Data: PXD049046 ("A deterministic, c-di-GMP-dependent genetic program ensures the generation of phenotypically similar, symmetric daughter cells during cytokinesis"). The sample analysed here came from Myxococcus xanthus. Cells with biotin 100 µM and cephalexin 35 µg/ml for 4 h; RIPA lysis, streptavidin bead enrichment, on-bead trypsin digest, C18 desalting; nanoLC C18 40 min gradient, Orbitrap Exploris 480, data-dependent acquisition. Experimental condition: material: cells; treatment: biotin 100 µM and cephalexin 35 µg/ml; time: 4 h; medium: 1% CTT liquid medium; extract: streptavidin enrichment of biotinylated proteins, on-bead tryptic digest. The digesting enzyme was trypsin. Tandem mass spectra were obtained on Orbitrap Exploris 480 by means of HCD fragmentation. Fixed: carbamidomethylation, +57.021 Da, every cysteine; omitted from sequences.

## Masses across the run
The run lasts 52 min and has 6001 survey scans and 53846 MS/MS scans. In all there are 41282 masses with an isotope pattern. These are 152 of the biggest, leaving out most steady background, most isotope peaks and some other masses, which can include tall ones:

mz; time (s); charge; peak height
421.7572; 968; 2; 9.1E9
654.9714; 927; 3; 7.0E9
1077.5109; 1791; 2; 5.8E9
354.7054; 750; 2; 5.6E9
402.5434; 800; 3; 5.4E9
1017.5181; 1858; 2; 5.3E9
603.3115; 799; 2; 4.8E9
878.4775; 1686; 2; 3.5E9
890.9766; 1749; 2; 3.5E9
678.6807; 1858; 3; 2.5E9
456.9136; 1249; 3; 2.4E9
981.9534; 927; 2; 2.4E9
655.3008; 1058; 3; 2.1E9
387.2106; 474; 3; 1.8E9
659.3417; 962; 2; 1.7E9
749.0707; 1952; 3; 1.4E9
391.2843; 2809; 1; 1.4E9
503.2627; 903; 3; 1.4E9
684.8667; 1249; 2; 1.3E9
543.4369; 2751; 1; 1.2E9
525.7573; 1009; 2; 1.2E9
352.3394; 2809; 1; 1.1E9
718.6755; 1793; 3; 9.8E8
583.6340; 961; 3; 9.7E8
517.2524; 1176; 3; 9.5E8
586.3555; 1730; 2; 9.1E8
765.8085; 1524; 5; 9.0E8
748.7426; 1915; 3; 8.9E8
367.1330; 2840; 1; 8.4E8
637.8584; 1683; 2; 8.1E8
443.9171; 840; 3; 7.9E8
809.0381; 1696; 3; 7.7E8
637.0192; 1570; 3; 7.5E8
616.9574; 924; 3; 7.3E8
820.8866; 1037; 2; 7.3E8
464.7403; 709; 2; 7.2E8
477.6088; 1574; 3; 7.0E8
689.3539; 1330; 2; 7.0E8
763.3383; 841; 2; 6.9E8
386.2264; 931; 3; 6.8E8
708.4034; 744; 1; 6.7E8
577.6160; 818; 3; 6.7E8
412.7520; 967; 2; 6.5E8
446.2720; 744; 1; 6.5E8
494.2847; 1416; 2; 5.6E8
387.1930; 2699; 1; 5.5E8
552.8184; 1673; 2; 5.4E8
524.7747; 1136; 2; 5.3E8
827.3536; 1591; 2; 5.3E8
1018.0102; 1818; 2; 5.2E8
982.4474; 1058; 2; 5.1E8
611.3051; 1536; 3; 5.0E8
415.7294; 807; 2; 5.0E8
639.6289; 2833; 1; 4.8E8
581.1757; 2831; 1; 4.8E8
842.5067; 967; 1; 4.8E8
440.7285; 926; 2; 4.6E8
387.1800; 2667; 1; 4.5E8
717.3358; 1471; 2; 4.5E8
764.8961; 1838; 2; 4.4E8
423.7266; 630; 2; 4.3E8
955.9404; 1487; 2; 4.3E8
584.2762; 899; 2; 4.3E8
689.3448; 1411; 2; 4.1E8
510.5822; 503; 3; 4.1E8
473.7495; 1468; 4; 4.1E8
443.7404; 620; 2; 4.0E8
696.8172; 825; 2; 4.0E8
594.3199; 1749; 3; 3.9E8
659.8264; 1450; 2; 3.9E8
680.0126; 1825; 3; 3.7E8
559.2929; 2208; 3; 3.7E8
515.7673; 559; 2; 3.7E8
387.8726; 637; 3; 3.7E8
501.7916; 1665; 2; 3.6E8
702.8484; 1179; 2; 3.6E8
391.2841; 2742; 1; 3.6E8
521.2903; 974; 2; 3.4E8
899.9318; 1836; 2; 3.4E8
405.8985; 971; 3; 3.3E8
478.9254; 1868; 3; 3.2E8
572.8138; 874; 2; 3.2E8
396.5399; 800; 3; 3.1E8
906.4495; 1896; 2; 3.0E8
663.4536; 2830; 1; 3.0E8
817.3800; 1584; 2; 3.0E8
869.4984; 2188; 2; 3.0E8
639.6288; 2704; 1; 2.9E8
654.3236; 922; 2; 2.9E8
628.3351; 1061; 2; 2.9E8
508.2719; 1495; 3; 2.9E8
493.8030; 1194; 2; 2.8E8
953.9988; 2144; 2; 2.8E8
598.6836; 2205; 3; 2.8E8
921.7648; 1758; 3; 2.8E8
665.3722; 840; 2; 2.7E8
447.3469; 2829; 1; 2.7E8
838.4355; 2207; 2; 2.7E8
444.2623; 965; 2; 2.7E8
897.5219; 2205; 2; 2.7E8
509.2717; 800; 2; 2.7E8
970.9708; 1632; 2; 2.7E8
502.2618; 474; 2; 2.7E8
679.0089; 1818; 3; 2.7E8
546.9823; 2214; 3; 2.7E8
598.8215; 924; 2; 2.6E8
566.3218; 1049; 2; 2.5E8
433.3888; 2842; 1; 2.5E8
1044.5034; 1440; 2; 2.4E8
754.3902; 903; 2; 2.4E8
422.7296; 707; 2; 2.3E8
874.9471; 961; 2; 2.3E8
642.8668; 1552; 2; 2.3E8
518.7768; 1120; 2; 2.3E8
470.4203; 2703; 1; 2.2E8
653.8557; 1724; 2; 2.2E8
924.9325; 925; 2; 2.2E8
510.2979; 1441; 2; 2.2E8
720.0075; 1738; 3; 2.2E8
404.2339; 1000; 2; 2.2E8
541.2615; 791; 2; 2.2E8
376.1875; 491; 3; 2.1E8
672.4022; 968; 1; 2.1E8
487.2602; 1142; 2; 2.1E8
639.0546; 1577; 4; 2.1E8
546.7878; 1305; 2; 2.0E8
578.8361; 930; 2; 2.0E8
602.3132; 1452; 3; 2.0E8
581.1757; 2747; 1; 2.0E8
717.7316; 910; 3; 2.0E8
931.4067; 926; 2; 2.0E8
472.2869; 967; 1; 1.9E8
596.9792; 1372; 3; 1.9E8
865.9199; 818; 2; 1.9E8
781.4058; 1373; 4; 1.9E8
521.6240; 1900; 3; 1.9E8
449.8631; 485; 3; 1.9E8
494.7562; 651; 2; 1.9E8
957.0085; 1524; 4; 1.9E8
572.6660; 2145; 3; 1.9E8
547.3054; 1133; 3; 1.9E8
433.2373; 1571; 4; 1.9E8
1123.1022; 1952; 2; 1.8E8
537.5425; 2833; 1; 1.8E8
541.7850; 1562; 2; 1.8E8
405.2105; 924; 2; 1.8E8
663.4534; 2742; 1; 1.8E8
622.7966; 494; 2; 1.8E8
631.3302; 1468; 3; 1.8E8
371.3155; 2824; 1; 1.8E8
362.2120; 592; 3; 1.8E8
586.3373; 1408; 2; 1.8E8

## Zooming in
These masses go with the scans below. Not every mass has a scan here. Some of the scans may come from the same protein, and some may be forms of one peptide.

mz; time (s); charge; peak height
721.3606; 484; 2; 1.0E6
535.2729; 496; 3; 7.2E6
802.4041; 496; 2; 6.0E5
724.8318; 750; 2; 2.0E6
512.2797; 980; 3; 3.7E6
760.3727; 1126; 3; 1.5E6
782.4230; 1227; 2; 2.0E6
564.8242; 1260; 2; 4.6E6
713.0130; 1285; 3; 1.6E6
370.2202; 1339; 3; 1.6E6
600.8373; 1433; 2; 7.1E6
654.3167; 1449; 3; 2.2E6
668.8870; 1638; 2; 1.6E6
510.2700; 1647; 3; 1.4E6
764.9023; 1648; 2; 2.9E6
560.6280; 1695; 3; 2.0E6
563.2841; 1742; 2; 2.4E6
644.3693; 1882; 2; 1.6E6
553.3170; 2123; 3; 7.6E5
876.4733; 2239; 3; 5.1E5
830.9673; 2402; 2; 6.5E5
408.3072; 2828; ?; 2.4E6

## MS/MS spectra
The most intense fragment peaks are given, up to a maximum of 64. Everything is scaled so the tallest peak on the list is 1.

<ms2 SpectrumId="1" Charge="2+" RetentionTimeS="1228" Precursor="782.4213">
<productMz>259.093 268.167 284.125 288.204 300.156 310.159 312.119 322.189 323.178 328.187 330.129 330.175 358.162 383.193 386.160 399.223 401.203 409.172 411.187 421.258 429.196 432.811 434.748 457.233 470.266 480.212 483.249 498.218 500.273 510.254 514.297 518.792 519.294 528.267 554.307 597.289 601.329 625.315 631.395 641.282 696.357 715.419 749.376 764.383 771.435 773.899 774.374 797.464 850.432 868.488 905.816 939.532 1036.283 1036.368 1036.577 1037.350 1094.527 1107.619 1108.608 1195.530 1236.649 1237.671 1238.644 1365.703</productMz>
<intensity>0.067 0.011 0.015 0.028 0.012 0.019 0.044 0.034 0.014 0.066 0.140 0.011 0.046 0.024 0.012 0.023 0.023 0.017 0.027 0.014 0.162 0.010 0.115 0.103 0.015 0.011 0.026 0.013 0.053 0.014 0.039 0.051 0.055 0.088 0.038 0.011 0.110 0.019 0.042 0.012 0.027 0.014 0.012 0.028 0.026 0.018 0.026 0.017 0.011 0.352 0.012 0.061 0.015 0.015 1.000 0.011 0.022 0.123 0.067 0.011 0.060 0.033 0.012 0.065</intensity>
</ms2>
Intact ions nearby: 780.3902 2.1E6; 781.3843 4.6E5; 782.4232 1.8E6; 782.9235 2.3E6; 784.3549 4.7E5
Ions assigned: none
Possible identities: unknown

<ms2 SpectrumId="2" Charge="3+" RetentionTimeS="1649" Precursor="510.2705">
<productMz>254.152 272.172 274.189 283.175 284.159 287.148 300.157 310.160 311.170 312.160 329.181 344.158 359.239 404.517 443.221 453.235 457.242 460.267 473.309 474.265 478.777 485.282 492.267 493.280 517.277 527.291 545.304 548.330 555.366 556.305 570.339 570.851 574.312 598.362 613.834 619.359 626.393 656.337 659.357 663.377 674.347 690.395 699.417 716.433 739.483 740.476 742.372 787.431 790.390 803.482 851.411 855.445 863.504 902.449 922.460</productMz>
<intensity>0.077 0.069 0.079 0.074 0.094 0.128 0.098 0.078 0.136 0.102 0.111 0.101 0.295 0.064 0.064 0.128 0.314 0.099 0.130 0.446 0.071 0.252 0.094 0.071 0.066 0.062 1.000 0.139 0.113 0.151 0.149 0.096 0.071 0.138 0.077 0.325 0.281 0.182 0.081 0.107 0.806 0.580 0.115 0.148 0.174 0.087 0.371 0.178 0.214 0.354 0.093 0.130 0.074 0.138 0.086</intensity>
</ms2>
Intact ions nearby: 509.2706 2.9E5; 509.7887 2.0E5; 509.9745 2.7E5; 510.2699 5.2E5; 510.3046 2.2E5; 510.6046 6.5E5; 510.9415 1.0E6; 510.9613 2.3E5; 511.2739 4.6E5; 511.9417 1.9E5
Ions assigned:
359.239: y3
474.265: y4
545.304: y5
674.347: y6
787.431: y7
902.449: y8
329.181: b3
457.242: b4
556.305: b5
742.372: b7
855.445: b8
527.291: y5-H2O
656.337: y6-H2O
443.221: y8-NH3(2+)
311.170: b3-H2O
312.160: b3-NH3
300.157: int. ADL
344.158: int. SQQ
Possible identities:
1) LSQQVADLEADLAR (prob. 99%)
Source protein: Adventurous-gliding motility protein Z (aglZ, Q1D823)

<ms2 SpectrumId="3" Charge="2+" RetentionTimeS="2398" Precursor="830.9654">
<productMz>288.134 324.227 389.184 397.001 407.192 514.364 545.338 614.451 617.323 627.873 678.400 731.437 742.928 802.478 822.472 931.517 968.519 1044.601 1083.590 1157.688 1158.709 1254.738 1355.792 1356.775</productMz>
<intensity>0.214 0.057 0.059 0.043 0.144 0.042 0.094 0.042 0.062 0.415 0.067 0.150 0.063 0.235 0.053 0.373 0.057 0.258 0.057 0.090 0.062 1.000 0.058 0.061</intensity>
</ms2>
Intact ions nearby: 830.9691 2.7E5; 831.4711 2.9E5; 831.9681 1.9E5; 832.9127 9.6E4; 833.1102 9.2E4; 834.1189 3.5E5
Ions assigned:
545.338: y5
731.437: y7
802.478: y8
931.517: y9
1044.601: y10
1157.688: y11
1254.738: y12
627.873: y12(2+)
1355.792: y13
678.400: y13(2+)
407.192: b4
617.323: b6
742.928: y14-H2O(2+)
288.134: b3-H2O
389.184: b4-H2O
324.227: int. PLL
Possible identities:
1) ASFTPLLEASVASVLR (prob. 99%)
Source protein: Winged helix DNA-binding domain-containing protein (BHS09_15110, A0AAE6G019)

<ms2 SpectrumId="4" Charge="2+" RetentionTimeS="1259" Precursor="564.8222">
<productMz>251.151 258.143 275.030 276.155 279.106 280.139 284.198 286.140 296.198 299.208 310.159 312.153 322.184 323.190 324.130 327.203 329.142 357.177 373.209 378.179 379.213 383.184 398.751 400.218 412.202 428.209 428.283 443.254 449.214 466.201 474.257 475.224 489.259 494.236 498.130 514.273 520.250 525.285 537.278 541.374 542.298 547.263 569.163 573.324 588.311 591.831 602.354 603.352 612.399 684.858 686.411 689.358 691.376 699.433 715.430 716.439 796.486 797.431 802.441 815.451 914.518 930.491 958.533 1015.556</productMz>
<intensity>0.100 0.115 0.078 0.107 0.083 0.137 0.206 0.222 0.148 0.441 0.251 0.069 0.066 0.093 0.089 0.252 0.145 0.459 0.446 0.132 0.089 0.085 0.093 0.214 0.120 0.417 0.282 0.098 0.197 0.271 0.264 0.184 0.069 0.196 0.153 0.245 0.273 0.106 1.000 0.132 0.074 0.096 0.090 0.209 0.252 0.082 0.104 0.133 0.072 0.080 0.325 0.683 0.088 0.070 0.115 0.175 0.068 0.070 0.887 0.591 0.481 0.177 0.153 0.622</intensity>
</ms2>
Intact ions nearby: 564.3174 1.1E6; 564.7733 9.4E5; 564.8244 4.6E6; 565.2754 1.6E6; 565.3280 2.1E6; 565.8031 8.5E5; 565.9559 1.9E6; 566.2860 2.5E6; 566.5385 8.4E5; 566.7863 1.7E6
Ions assigned:
475.224: y4
588.311: y5
689.358: y6
802.441: y7
958.533: y9
1015.556: y10
327.203: b4
299.208: a4
400.218: int. TLNA
Possible identities:
1) IGGVLTLNADR (prob. 99%)
Source protein: Uncharacterized protein (HNV28_34365, A0A7Y4IQ39)
Probably co-isolated: LTVEIVTPEK, 2+, precursor 564.83. Ions: y2 276.155, y3 373.209, b4 443.254, y4 474.257, y5 573.324, y6 686.411, y7 815.451, y8 914.518

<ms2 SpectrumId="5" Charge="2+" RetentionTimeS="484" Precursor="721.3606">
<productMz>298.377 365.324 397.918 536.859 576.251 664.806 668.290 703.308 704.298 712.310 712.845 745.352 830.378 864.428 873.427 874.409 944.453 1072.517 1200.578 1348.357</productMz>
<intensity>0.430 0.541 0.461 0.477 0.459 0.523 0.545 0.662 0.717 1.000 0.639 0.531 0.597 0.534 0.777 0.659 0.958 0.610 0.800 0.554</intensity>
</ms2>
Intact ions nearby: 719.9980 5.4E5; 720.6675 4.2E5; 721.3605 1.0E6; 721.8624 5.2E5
Ions assigned:
745.352: y6
873.427: y7
944.453: y8
1072.517: y9
1200.578: y10
664.806: y11(2+)
712.845: p-NH3(2+)
Possible identities:
1) LQQQAQQANQER (prob. 99%)
Source protein: Adventurous-gliding motility protein Z (aglZ, Q1D823)

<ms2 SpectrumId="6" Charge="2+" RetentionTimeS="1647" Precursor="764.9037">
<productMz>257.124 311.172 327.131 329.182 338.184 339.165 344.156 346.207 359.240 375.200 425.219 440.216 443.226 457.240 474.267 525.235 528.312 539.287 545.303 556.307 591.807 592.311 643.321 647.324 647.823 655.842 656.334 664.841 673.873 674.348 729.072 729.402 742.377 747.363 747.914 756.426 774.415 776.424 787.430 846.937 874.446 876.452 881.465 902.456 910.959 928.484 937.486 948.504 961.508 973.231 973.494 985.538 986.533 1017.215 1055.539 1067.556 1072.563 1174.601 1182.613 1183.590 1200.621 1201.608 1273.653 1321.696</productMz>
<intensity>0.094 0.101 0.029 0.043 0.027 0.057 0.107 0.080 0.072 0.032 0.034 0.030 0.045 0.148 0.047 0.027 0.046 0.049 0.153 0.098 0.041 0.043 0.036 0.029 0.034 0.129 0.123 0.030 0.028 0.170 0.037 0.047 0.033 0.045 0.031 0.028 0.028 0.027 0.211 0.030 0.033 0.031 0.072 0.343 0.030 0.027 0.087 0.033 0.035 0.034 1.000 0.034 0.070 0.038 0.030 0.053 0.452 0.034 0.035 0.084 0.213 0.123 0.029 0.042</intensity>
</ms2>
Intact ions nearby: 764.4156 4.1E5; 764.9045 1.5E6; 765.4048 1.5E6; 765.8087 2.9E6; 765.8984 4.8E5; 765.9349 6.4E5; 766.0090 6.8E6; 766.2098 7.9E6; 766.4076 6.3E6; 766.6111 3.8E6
Same neutral mass as scan 2, in a different charge state and at about the same time. Recurring here: scan 2's b5, b7, y3, y4, y5, y6, y7 and y8.
Ions assigned:
359.240: y3
474.267: y4
545.303: y5
674.348: y6
787.430: y7
902.456: y8
973.494: y9
1072.563: y10
1200.621: y11
664.841: y12(2+)
329.182: b3
457.240: b4
556.307: b5
742.377: b7
1055.539: b10
656.334: y6-H2O
1182.613: y11-H2O
1183.590: y11-NH3
591.807: y11-H2O(2+)
655.842: y12-H2O(2+)
311.172: b3-H2O
440.216: b4-NH3
539.287: b5-NH3
528.312: a5
257.124: int. QQ
344.156: int. SQQ
443.226: int. SQQV
592.311: y11-H2O(2+) M+1
Possible identities:
1) LSQQVADLEADLAR (prob. 99%)
Source protein: Adventurous-gliding motility protein Z (aglZ, Q1D823)

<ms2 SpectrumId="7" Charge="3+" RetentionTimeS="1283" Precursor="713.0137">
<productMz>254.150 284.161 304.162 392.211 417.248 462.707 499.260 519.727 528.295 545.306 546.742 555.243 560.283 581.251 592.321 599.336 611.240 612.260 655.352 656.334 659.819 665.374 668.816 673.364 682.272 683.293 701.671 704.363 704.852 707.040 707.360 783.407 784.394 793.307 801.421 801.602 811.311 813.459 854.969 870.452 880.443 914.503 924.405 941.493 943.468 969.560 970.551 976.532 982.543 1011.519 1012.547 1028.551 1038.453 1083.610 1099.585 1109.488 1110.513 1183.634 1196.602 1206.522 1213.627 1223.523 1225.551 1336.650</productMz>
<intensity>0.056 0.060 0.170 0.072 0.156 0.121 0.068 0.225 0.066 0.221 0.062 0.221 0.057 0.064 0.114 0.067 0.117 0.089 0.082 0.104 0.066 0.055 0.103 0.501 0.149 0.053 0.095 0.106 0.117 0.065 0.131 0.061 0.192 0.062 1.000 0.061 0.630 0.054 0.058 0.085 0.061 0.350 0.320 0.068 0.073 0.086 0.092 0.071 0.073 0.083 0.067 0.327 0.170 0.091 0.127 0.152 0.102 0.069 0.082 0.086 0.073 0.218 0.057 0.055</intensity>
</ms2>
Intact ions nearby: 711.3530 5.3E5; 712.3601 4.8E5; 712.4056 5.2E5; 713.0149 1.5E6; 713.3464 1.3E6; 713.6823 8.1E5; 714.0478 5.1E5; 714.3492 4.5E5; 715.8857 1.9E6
Ions assigned:
304.162: y2
417.248: y3
545.306: y4
673.364: y5
801.421: y6
914.503: y7
1028.551: y8
1099.585: y9
1213.627: y10
611.240: b5
682.272: b6
811.311: b7
924.405: b8
462.707: b8(2+)
1038.453: b9
519.727: b9(2+)
1109.488: b10
555.243: b10(2+)
1223.523: b11
612.260: b11(2+)
668.816: b12(2+)
655.352: y5-H2O
656.334: y5-NH3
783.407: y6-H2O
784.394: y6-NH3
392.211: y6-H2O(2+)
1011.519: y8-NH3
1196.602: y10-NH3
793.307: b7-H2O
546.742: b10-NH3(2+)
1206.522: b11-NH3
Possible identities:
1) NEHTEAELNANIQQQLER (prob. 99%)
Source protein: Adventurous-gliding motility protein Z (aglZ, Q1D823)

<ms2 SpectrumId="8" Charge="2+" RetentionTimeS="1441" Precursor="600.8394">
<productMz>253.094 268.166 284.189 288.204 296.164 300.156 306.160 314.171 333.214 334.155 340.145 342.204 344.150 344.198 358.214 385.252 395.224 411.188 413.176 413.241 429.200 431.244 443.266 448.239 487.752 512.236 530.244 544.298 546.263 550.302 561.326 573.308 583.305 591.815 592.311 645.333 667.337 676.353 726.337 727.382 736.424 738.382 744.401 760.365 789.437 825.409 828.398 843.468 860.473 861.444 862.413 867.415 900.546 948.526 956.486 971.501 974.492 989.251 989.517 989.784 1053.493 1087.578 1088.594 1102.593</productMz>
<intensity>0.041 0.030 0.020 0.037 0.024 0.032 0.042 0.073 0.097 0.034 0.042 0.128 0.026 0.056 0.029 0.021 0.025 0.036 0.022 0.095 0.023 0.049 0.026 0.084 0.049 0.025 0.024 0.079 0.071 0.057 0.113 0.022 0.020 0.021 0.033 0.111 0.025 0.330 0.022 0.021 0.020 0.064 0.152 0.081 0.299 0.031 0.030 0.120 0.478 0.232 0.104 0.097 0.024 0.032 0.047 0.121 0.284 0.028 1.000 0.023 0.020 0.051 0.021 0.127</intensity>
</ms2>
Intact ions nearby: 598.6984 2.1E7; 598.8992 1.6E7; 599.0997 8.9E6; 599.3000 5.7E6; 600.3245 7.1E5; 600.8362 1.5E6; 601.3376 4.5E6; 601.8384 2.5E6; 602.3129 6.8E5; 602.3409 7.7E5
Ions assigned:
546.263: y4
645.333: y5
744.401: y6
843.468: y7
1087.578: y9
544.298: y9(2+)
358.214: b3
727.382: y6-NH3
Possible identities:
1) IPFVVVEQNR (prob. 90%)
Source protein: Potassium efflux system family protein (MXAN_2260, Q1DA42)

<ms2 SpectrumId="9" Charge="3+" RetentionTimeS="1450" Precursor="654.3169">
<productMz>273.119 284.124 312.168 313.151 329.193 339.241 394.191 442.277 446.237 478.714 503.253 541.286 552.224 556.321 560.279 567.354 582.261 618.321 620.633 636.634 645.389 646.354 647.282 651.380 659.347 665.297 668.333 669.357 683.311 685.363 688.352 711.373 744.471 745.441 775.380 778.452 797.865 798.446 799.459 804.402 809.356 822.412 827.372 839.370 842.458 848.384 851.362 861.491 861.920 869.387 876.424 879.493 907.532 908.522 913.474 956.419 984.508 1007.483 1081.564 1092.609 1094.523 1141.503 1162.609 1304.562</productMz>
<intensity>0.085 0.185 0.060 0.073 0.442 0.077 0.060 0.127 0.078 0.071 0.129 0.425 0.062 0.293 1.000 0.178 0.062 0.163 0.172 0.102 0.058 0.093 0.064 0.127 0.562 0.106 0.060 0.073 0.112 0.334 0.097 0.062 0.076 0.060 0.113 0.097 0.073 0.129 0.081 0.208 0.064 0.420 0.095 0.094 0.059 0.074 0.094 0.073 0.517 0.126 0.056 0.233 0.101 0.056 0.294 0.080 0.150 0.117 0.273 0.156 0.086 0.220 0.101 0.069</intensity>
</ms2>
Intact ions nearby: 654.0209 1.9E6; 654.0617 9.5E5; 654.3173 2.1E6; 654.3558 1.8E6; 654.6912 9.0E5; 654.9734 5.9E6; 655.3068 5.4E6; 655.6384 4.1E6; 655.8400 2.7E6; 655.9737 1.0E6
Ions assigned:
446.237: y4
646.354: y6
711.373: y12(2+)
861.920: y15(2+)
620.633: y16(3+)
552.224: b9(2+)
273.119: y2-NH3
Possible identities:
1) THGDEERDYLVSLGVDR (prob. 90%)
Source protein: Potassium efflux system family protein (MXAN_2260, Q1DA42)
Probably co-isolated: DIKPIPGGTPADLENLPGR, 3+, precursor 654.02. Ions: y3 329.193, y4 442.277, y5 556.321, b5 567.354, y6 685.363, b8 778.452, y7 798.446, b9 879.493, y8 913.474, y9 984.508, y10 1081.564, b12 1162.609

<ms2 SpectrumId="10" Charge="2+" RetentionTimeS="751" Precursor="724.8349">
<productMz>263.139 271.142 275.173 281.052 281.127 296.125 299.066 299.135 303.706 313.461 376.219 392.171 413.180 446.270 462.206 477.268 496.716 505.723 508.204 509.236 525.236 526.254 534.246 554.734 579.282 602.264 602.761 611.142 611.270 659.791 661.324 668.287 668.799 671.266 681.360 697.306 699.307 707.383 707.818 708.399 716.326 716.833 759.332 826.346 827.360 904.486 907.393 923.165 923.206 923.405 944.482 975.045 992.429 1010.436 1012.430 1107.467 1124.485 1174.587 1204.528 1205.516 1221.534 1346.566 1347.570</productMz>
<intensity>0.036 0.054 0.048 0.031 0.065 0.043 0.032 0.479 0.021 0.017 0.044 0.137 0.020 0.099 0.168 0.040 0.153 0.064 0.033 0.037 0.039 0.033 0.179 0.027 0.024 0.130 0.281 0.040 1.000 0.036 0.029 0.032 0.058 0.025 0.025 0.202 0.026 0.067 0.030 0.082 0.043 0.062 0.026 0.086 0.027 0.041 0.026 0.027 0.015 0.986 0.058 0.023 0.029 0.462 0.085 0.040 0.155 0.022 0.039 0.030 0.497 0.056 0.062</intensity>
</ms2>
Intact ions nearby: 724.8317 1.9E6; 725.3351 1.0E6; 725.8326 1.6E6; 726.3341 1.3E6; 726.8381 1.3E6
Ions assigned:
392.171: y3
534.246: y5
697.306: y6
826.346: y7
923.405: y8
462.206: y8(2+)
1010.436: y9
505.723: y9(2+)
1124.485: y10
1221.534: y11
611.270: y11(2+)
668.287: y12(2+)
992.429: y9-H2O
496.716: y9-H2O(2+)
602.264: y11-H2O(2+)
602.761: y11-NH3(2+)
509.236: b5-NH3
716.326: p-NH3(2+)
281.127: int. PNS-H2O
299.135: int. PNS
413.180: int. NPNS
716.833: p-NH3(2+) M+1
Possible identities:
1) LNPNSPEYAAGCR (prob. 99%)
Source protein: Uncharacterized protein (HNV28_34365, A0A7Y4IQ39)

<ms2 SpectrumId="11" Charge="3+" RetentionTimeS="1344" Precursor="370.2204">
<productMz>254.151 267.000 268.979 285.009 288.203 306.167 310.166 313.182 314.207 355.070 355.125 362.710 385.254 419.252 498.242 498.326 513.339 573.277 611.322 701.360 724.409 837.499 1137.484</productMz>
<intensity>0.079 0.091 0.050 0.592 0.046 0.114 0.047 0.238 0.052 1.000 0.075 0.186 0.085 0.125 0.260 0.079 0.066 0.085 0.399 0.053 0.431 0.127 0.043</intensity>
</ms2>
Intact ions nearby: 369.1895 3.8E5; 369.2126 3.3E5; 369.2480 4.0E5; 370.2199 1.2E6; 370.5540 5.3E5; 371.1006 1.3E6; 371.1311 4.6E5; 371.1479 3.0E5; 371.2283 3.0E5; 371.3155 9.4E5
Ions assigned:
498.242: y4
611.322: y5
306.167: y5(2+)
724.409: y6
362.710: y6(2+)
837.499: y7
419.252: y7(2+)
498.326: b5
254.151: b3-H2O
314.207: int. SLL
Possible identities:
1) ASLLLLEHGR (prob. 90%)
Source protein: Uncharacterized protein (HNV28_34365, A0A7Y4IQ39)

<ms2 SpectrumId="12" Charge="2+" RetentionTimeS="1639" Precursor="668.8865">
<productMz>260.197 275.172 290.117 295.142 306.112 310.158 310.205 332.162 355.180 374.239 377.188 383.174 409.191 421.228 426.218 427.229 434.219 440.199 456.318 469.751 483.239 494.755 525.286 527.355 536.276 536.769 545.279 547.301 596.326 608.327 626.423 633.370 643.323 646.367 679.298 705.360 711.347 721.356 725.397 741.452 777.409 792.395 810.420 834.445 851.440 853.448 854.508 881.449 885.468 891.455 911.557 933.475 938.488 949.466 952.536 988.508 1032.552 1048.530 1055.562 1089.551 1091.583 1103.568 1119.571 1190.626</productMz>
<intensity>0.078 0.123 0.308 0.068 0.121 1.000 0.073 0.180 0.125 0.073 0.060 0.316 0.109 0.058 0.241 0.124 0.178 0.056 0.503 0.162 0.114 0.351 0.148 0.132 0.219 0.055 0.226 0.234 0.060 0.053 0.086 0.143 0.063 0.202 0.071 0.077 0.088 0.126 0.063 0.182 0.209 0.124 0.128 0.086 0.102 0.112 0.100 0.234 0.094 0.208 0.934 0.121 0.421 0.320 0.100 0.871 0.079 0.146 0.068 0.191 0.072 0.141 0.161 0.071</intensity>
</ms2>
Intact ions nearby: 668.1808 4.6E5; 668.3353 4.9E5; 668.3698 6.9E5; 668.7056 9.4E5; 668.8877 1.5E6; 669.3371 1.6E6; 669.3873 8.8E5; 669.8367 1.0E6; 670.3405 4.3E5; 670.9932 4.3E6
Ions assigned:
456.318: y4
527.355: y5
626.423: y6
741.452: y7
911.557: y9
633.370: y10(2+)
426.218: b2
483.239: b3
596.326: b4
711.347: b5
810.420: b6
881.449: b7
1091.583: b9
409.191: b2-NH3
525.286: int. K[+226.0776]GL
Possible identities:
1) AK[+226.0776]GLDVAPLVK (prob. 90%)
Source protein: Winged helix DNA-binding domain-containing protein (BHS09_15110, A0AAE6G019)

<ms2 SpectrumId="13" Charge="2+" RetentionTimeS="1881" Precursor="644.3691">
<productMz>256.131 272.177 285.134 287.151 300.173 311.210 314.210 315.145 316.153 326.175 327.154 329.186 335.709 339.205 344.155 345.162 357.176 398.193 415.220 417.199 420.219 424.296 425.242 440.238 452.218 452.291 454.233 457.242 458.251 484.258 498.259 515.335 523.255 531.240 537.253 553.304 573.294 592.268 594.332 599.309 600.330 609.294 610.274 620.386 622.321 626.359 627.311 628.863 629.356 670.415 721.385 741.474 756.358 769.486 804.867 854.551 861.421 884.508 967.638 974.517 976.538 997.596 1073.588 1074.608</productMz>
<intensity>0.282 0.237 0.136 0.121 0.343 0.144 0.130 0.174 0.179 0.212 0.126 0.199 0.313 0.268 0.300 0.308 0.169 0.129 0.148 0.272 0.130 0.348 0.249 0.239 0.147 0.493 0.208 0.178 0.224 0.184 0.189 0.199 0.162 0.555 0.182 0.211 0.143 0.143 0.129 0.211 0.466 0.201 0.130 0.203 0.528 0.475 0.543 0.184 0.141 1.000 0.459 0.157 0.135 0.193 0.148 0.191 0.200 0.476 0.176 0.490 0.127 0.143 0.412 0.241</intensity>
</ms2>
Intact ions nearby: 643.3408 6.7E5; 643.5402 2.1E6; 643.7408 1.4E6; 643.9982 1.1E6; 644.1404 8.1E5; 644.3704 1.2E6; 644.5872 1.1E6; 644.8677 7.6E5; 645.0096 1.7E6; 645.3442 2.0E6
Ions assigned:
314.210: y3
339.205: b4
452.291: b5
620.386: b7
974.517: b11
1073.588: b12
553.304: y6-H2O
721.385: y8-H2O
311.210: a4
424.296: a5
Possible identities:
1) AGPLLPAPADAVVP (prob. 90%)
Source protein: Potassium efflux system family protein (MXAN_2260, Q1DA42)

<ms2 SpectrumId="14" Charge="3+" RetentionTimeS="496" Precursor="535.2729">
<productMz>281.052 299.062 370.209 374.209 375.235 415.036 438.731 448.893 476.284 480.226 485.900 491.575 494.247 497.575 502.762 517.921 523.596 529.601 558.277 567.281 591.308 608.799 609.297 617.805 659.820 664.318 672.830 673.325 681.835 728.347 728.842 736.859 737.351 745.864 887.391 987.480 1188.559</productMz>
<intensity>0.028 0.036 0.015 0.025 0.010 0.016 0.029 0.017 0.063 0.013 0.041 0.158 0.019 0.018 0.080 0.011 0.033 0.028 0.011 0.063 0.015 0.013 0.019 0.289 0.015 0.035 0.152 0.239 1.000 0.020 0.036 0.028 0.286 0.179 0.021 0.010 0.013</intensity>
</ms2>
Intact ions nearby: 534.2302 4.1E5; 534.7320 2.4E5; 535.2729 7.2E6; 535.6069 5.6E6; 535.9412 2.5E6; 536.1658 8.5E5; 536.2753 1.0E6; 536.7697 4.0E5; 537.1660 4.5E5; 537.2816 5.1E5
Ions assigned:
375.235: y3
476.284: y4
591.308: y5
374.209: y6(2+)
438.731: y7(2+)
502.762: y8(2+)
567.281: y9(2+)
617.805: y10(2+)
681.835: y11(2+)
745.864: y12(2+)
497.575: y12(3+)
370.209: b3
987.480: y8-NH3
494.247: y8-NH3(2+)
558.277: y9-H2O(2+)
608.799: y10-H2O(2+)
609.297: y10-NH3(2+)
672.830: y11-H2O(2+)
673.325: y11-NH3(2+)
736.859: y12-H2O(2+)
737.351: y12-NH3(2+)
529.601: p-NH3(3+)
Possible identities:
1) LQQTEQERDTTVR (prob. 99%)
Source protein: Adventurous-gliding motility protein Z (aglZ, Q1D823)

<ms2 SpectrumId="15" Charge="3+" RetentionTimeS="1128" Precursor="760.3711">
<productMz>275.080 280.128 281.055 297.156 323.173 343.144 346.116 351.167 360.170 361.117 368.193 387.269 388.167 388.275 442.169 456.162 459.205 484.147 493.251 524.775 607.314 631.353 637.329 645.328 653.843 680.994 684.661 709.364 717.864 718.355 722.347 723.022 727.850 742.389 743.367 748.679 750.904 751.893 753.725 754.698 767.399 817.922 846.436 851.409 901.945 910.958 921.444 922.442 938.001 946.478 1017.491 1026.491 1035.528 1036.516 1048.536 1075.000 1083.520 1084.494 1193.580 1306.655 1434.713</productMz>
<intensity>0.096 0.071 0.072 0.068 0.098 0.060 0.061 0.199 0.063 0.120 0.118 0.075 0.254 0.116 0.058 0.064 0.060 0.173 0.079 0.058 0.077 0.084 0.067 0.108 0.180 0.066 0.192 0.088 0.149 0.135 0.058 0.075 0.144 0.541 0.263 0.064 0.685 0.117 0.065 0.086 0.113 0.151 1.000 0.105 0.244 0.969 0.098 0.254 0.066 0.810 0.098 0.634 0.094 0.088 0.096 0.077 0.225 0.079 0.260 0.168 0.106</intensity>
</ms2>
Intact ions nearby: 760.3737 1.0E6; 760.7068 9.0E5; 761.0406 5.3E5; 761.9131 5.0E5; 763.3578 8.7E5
Ions assigned:
493.251: y4
921.444: y8
1193.580: y11
1306.655: y12
653.843: y12(2+)
1434.713: y13
717.864: y13(2+)
767.399: y14(2+)
817.922: y15(2+)
846.436: y16(2+)
910.958: y17(2+)
946.478: y18(2+)
1026.491: y19(2+)
684.661: y19(3+)
1083.520: y20(2+)
388.167: b3
459.205: b4
645.328: y6-H2O
323.173: y6-H2O(2+)
709.364: y13-NH3(2+)
901.945: y17-H2O(2+)
1017.491: y19-H2O(2+)
1075.000: y20-NH3(2+)
442.169: b4-NH3
360.170: a3
754.698: p-NH3(3+)
275.080: int. NC
346.116: int. NCA
361.117: int. CAE
Possible identities:
1) LNCAEGTVQLGSKEEGLSCVK (prob. 99%)
Source protein: MORN variant repeat protein (MXAN_4859, Q1D2V5)

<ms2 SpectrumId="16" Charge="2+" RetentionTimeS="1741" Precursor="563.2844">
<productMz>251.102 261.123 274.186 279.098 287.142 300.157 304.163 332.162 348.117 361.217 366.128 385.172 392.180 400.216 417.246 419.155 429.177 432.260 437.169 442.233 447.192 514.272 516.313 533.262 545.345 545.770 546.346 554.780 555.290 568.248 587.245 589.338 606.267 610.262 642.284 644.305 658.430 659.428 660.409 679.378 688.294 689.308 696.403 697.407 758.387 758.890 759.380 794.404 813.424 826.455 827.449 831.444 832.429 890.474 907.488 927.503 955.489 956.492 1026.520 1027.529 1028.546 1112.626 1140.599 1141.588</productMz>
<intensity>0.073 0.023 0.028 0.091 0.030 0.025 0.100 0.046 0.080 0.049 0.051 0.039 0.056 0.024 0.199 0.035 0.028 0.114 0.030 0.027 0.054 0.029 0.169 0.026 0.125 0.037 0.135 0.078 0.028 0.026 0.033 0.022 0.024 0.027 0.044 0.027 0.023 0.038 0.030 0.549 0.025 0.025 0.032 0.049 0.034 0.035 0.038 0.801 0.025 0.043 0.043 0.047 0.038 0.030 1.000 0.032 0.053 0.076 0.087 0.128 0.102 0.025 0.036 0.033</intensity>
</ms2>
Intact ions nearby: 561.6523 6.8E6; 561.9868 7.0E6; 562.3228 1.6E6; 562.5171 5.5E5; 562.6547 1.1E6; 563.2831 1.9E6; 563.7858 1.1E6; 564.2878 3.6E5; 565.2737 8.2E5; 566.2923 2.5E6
Ions assigned:
304.163: y2
417.246: y3
516.313: y4
679.378: y5
794.404: y6
907.488: y7
332.162: b3
447.192: b4
400.216: y3-NH3
429.177: b4-H2O
251.102: int. DY-CO
279.098: int. DY
392.180: int. LDY
Possible identities:
1) SMLDYVLER (prob. 99%)
Source protein: Potassium efflux system family protein (MXAN_2260, Q1DA42)

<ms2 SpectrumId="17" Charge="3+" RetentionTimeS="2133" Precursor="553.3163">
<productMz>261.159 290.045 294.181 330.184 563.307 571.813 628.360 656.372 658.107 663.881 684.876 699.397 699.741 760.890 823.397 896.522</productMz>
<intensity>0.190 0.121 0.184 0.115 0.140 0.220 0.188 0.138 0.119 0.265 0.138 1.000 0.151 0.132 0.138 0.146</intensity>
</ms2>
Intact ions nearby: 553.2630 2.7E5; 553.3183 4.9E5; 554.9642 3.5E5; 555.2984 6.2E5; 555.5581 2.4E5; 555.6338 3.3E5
Ions assigned:
571.813: y10(2+)
628.360: y11(2+)
663.881: y12(2+)
699.397: y13(2+)
261.159: b2
563.307: y10-NH3(2+)
Possible identities:
1) FLAALQSLDSALRPR (prob. 90%)
Source protein: Zinc-finger domain-containing protein (BHS09_07470, A0AAE6KR38)

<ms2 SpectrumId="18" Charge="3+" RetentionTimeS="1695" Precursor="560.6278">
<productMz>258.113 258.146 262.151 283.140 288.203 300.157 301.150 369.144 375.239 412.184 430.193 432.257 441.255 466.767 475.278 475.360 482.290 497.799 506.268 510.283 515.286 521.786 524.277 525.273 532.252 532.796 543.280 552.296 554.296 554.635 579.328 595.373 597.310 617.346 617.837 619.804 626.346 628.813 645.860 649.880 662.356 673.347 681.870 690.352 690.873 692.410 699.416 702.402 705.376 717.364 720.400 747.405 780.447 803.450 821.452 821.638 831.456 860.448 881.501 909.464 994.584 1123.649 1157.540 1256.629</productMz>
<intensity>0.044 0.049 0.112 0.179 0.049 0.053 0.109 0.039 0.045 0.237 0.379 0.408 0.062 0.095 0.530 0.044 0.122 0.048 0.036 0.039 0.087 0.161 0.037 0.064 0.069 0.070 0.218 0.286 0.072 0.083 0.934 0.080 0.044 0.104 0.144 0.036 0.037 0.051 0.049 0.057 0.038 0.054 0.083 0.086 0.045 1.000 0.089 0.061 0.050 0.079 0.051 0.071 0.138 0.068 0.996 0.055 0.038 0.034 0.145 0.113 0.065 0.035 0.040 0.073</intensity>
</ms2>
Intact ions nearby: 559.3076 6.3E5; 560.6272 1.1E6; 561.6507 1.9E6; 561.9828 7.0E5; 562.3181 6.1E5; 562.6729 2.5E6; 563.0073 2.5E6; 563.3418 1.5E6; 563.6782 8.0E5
Ions assigned:
288.203: y2
482.290: y4
595.373: y5
780.447: y7
881.501: y8
441.255: y8(2+)
994.584: y9
497.799: y9(2+)
1123.649: y10
626.346: y11(2+)
690.873: y12(2+)
747.405: y13(2+)
300.157: b3
432.257: y8-H2O(2+)
617.346: y11-H2O(2+)
617.837: y11-NH3(2+)
681.870: y12-H2O(2+)
554.635: p-H2O(3+)
Possible identities:
1) DALEQELTGQIGHLR (prob. 90%)
Source protein: Adventurous-gliding motility protein Z (aglZ, Q1D823)

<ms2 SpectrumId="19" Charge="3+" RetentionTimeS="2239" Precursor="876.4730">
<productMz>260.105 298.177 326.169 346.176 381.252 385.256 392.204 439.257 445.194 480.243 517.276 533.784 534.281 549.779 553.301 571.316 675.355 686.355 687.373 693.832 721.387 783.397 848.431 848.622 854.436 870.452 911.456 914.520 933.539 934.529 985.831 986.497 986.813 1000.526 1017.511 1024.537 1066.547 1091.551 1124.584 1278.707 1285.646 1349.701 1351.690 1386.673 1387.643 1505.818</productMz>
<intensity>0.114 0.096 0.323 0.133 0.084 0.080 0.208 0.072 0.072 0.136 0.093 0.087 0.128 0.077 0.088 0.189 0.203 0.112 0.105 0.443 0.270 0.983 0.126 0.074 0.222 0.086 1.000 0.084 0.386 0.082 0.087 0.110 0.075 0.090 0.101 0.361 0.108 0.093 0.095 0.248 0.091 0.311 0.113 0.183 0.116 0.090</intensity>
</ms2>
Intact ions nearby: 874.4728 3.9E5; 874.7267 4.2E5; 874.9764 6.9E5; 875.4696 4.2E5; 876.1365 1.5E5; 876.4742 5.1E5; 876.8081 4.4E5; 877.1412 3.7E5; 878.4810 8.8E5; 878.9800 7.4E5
Ions assigned:
385.256: y3
571.316: y5
783.397: y7
392.204: y7(2+)
854.436: y8
911.456: y9
1024.537: y10
1349.701: y13
675.355: y13(2+)
381.252: b4
933.539: b9
1278.707: b12
1017.511: y19-NH3(2+)
1066.547: y20-H2O(2+)
326.169: int. PEV
346.176: int. PFT
439.257: int. PEVL
480.243: int. PAPVD
553.301: int. PVDLQ
Possible identities:
1) VLPAPVDLQPFTPEVLGAPDGEPLR (prob. 90%)
Source protein: Glycosyltransferase subfamily 4-like N-terminal domain-containing protein (Q6RW50)

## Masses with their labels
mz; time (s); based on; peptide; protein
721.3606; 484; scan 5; LQQQAQQANQER; aglZ
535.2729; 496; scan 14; LQQTEQERDTTVR; aglZ
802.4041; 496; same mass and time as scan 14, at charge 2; LQQTEQERDTTVR; aglZ
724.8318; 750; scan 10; LNPNSPEYAAGCR; Uncharacterized protein (A0A7Y4IQ39)
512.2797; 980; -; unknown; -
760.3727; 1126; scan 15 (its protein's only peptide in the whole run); LNCAEGTVQLGSKEEGLSCVK; MORN variant repeat protein (Q1D2V5) (rests on one peptide)
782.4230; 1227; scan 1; unknown; -
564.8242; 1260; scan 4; IGGVLTLNADR; Uncharacterized protein (A0A7Y4IQ39)
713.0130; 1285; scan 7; NEHTEAELNANIQQQLER; aglZ
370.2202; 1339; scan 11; ASLLLLEHGR; Uncharacterized protein (A0A7Y4IQ39)
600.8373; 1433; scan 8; IPFVVVEQNR; Potassium efflux system family protein (Q1DA42)
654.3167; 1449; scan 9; THGDEERDYLVSLGVDR; Potassium efflux system family protein (Q1DA42)
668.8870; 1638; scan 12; AK[+226.0776]GLDVAPLVK; Winged helix DNA-binding domain-containing protein (A0AAE6G019)
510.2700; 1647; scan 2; LSQQVADLEADLAR; aglZ
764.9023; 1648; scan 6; LSQQVADLEADLAR; aglZ
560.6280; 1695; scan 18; DALEQELTGQIGHLR; aglZ
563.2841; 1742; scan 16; SMLDYVLER; Potassium efflux system family protein (Q1DA42)
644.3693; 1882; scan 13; AGPLLPAPADAVVP; Potassium efflux system family protein (Q1DA42)
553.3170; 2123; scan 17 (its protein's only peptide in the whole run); FLAALQSLDSALRPR; Zinc-finger domain-containing protein (A0AAE6KR38) (rests on one peptide)
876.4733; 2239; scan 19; VLPAPVDLQPFTPEVLGAPDGEPLR; Glycosyltransferase subfamily 4-like N-terminal domain-containing protein (Q6RW50)
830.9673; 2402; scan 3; ASFTPLLEASVASVLR; Winged helix DNA-binding domain-containing protein (A0AAE6G019)
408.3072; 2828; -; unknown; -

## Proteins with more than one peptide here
- Scans 2, 5, 6, 7, 14 and 18: 5 peptides of Adventurous-gliding motility protein Z (aglZ, Q1D823). These scans cover residues 414-426, 460-473, 517-534, 839-853 and 1121-1132 of its 1395 residues.
- Scans 3 and 12: 2 peptides of Winged helix DNA-binding domain-containing protein (BHS09_15110, A0AAE6G019). These scans cover residues 95-110 and 113-123 of its 380 residues.
- Scans 4, 10 and 11: 3 peptides of Uncharacterized protein (HNV28_34365, A0A7Y4IQ39). These scans cover residues 72-84, 89-98 and 114-124 of its 151 residues.
- Scans 8, 9, 13 and 16: 4 peptides of Potassium efflux system family protein (MXAN_2260, Q1DA42). These scans cover residues 455-464, 529-545, 556-564 and 570-583 of its 583 residues.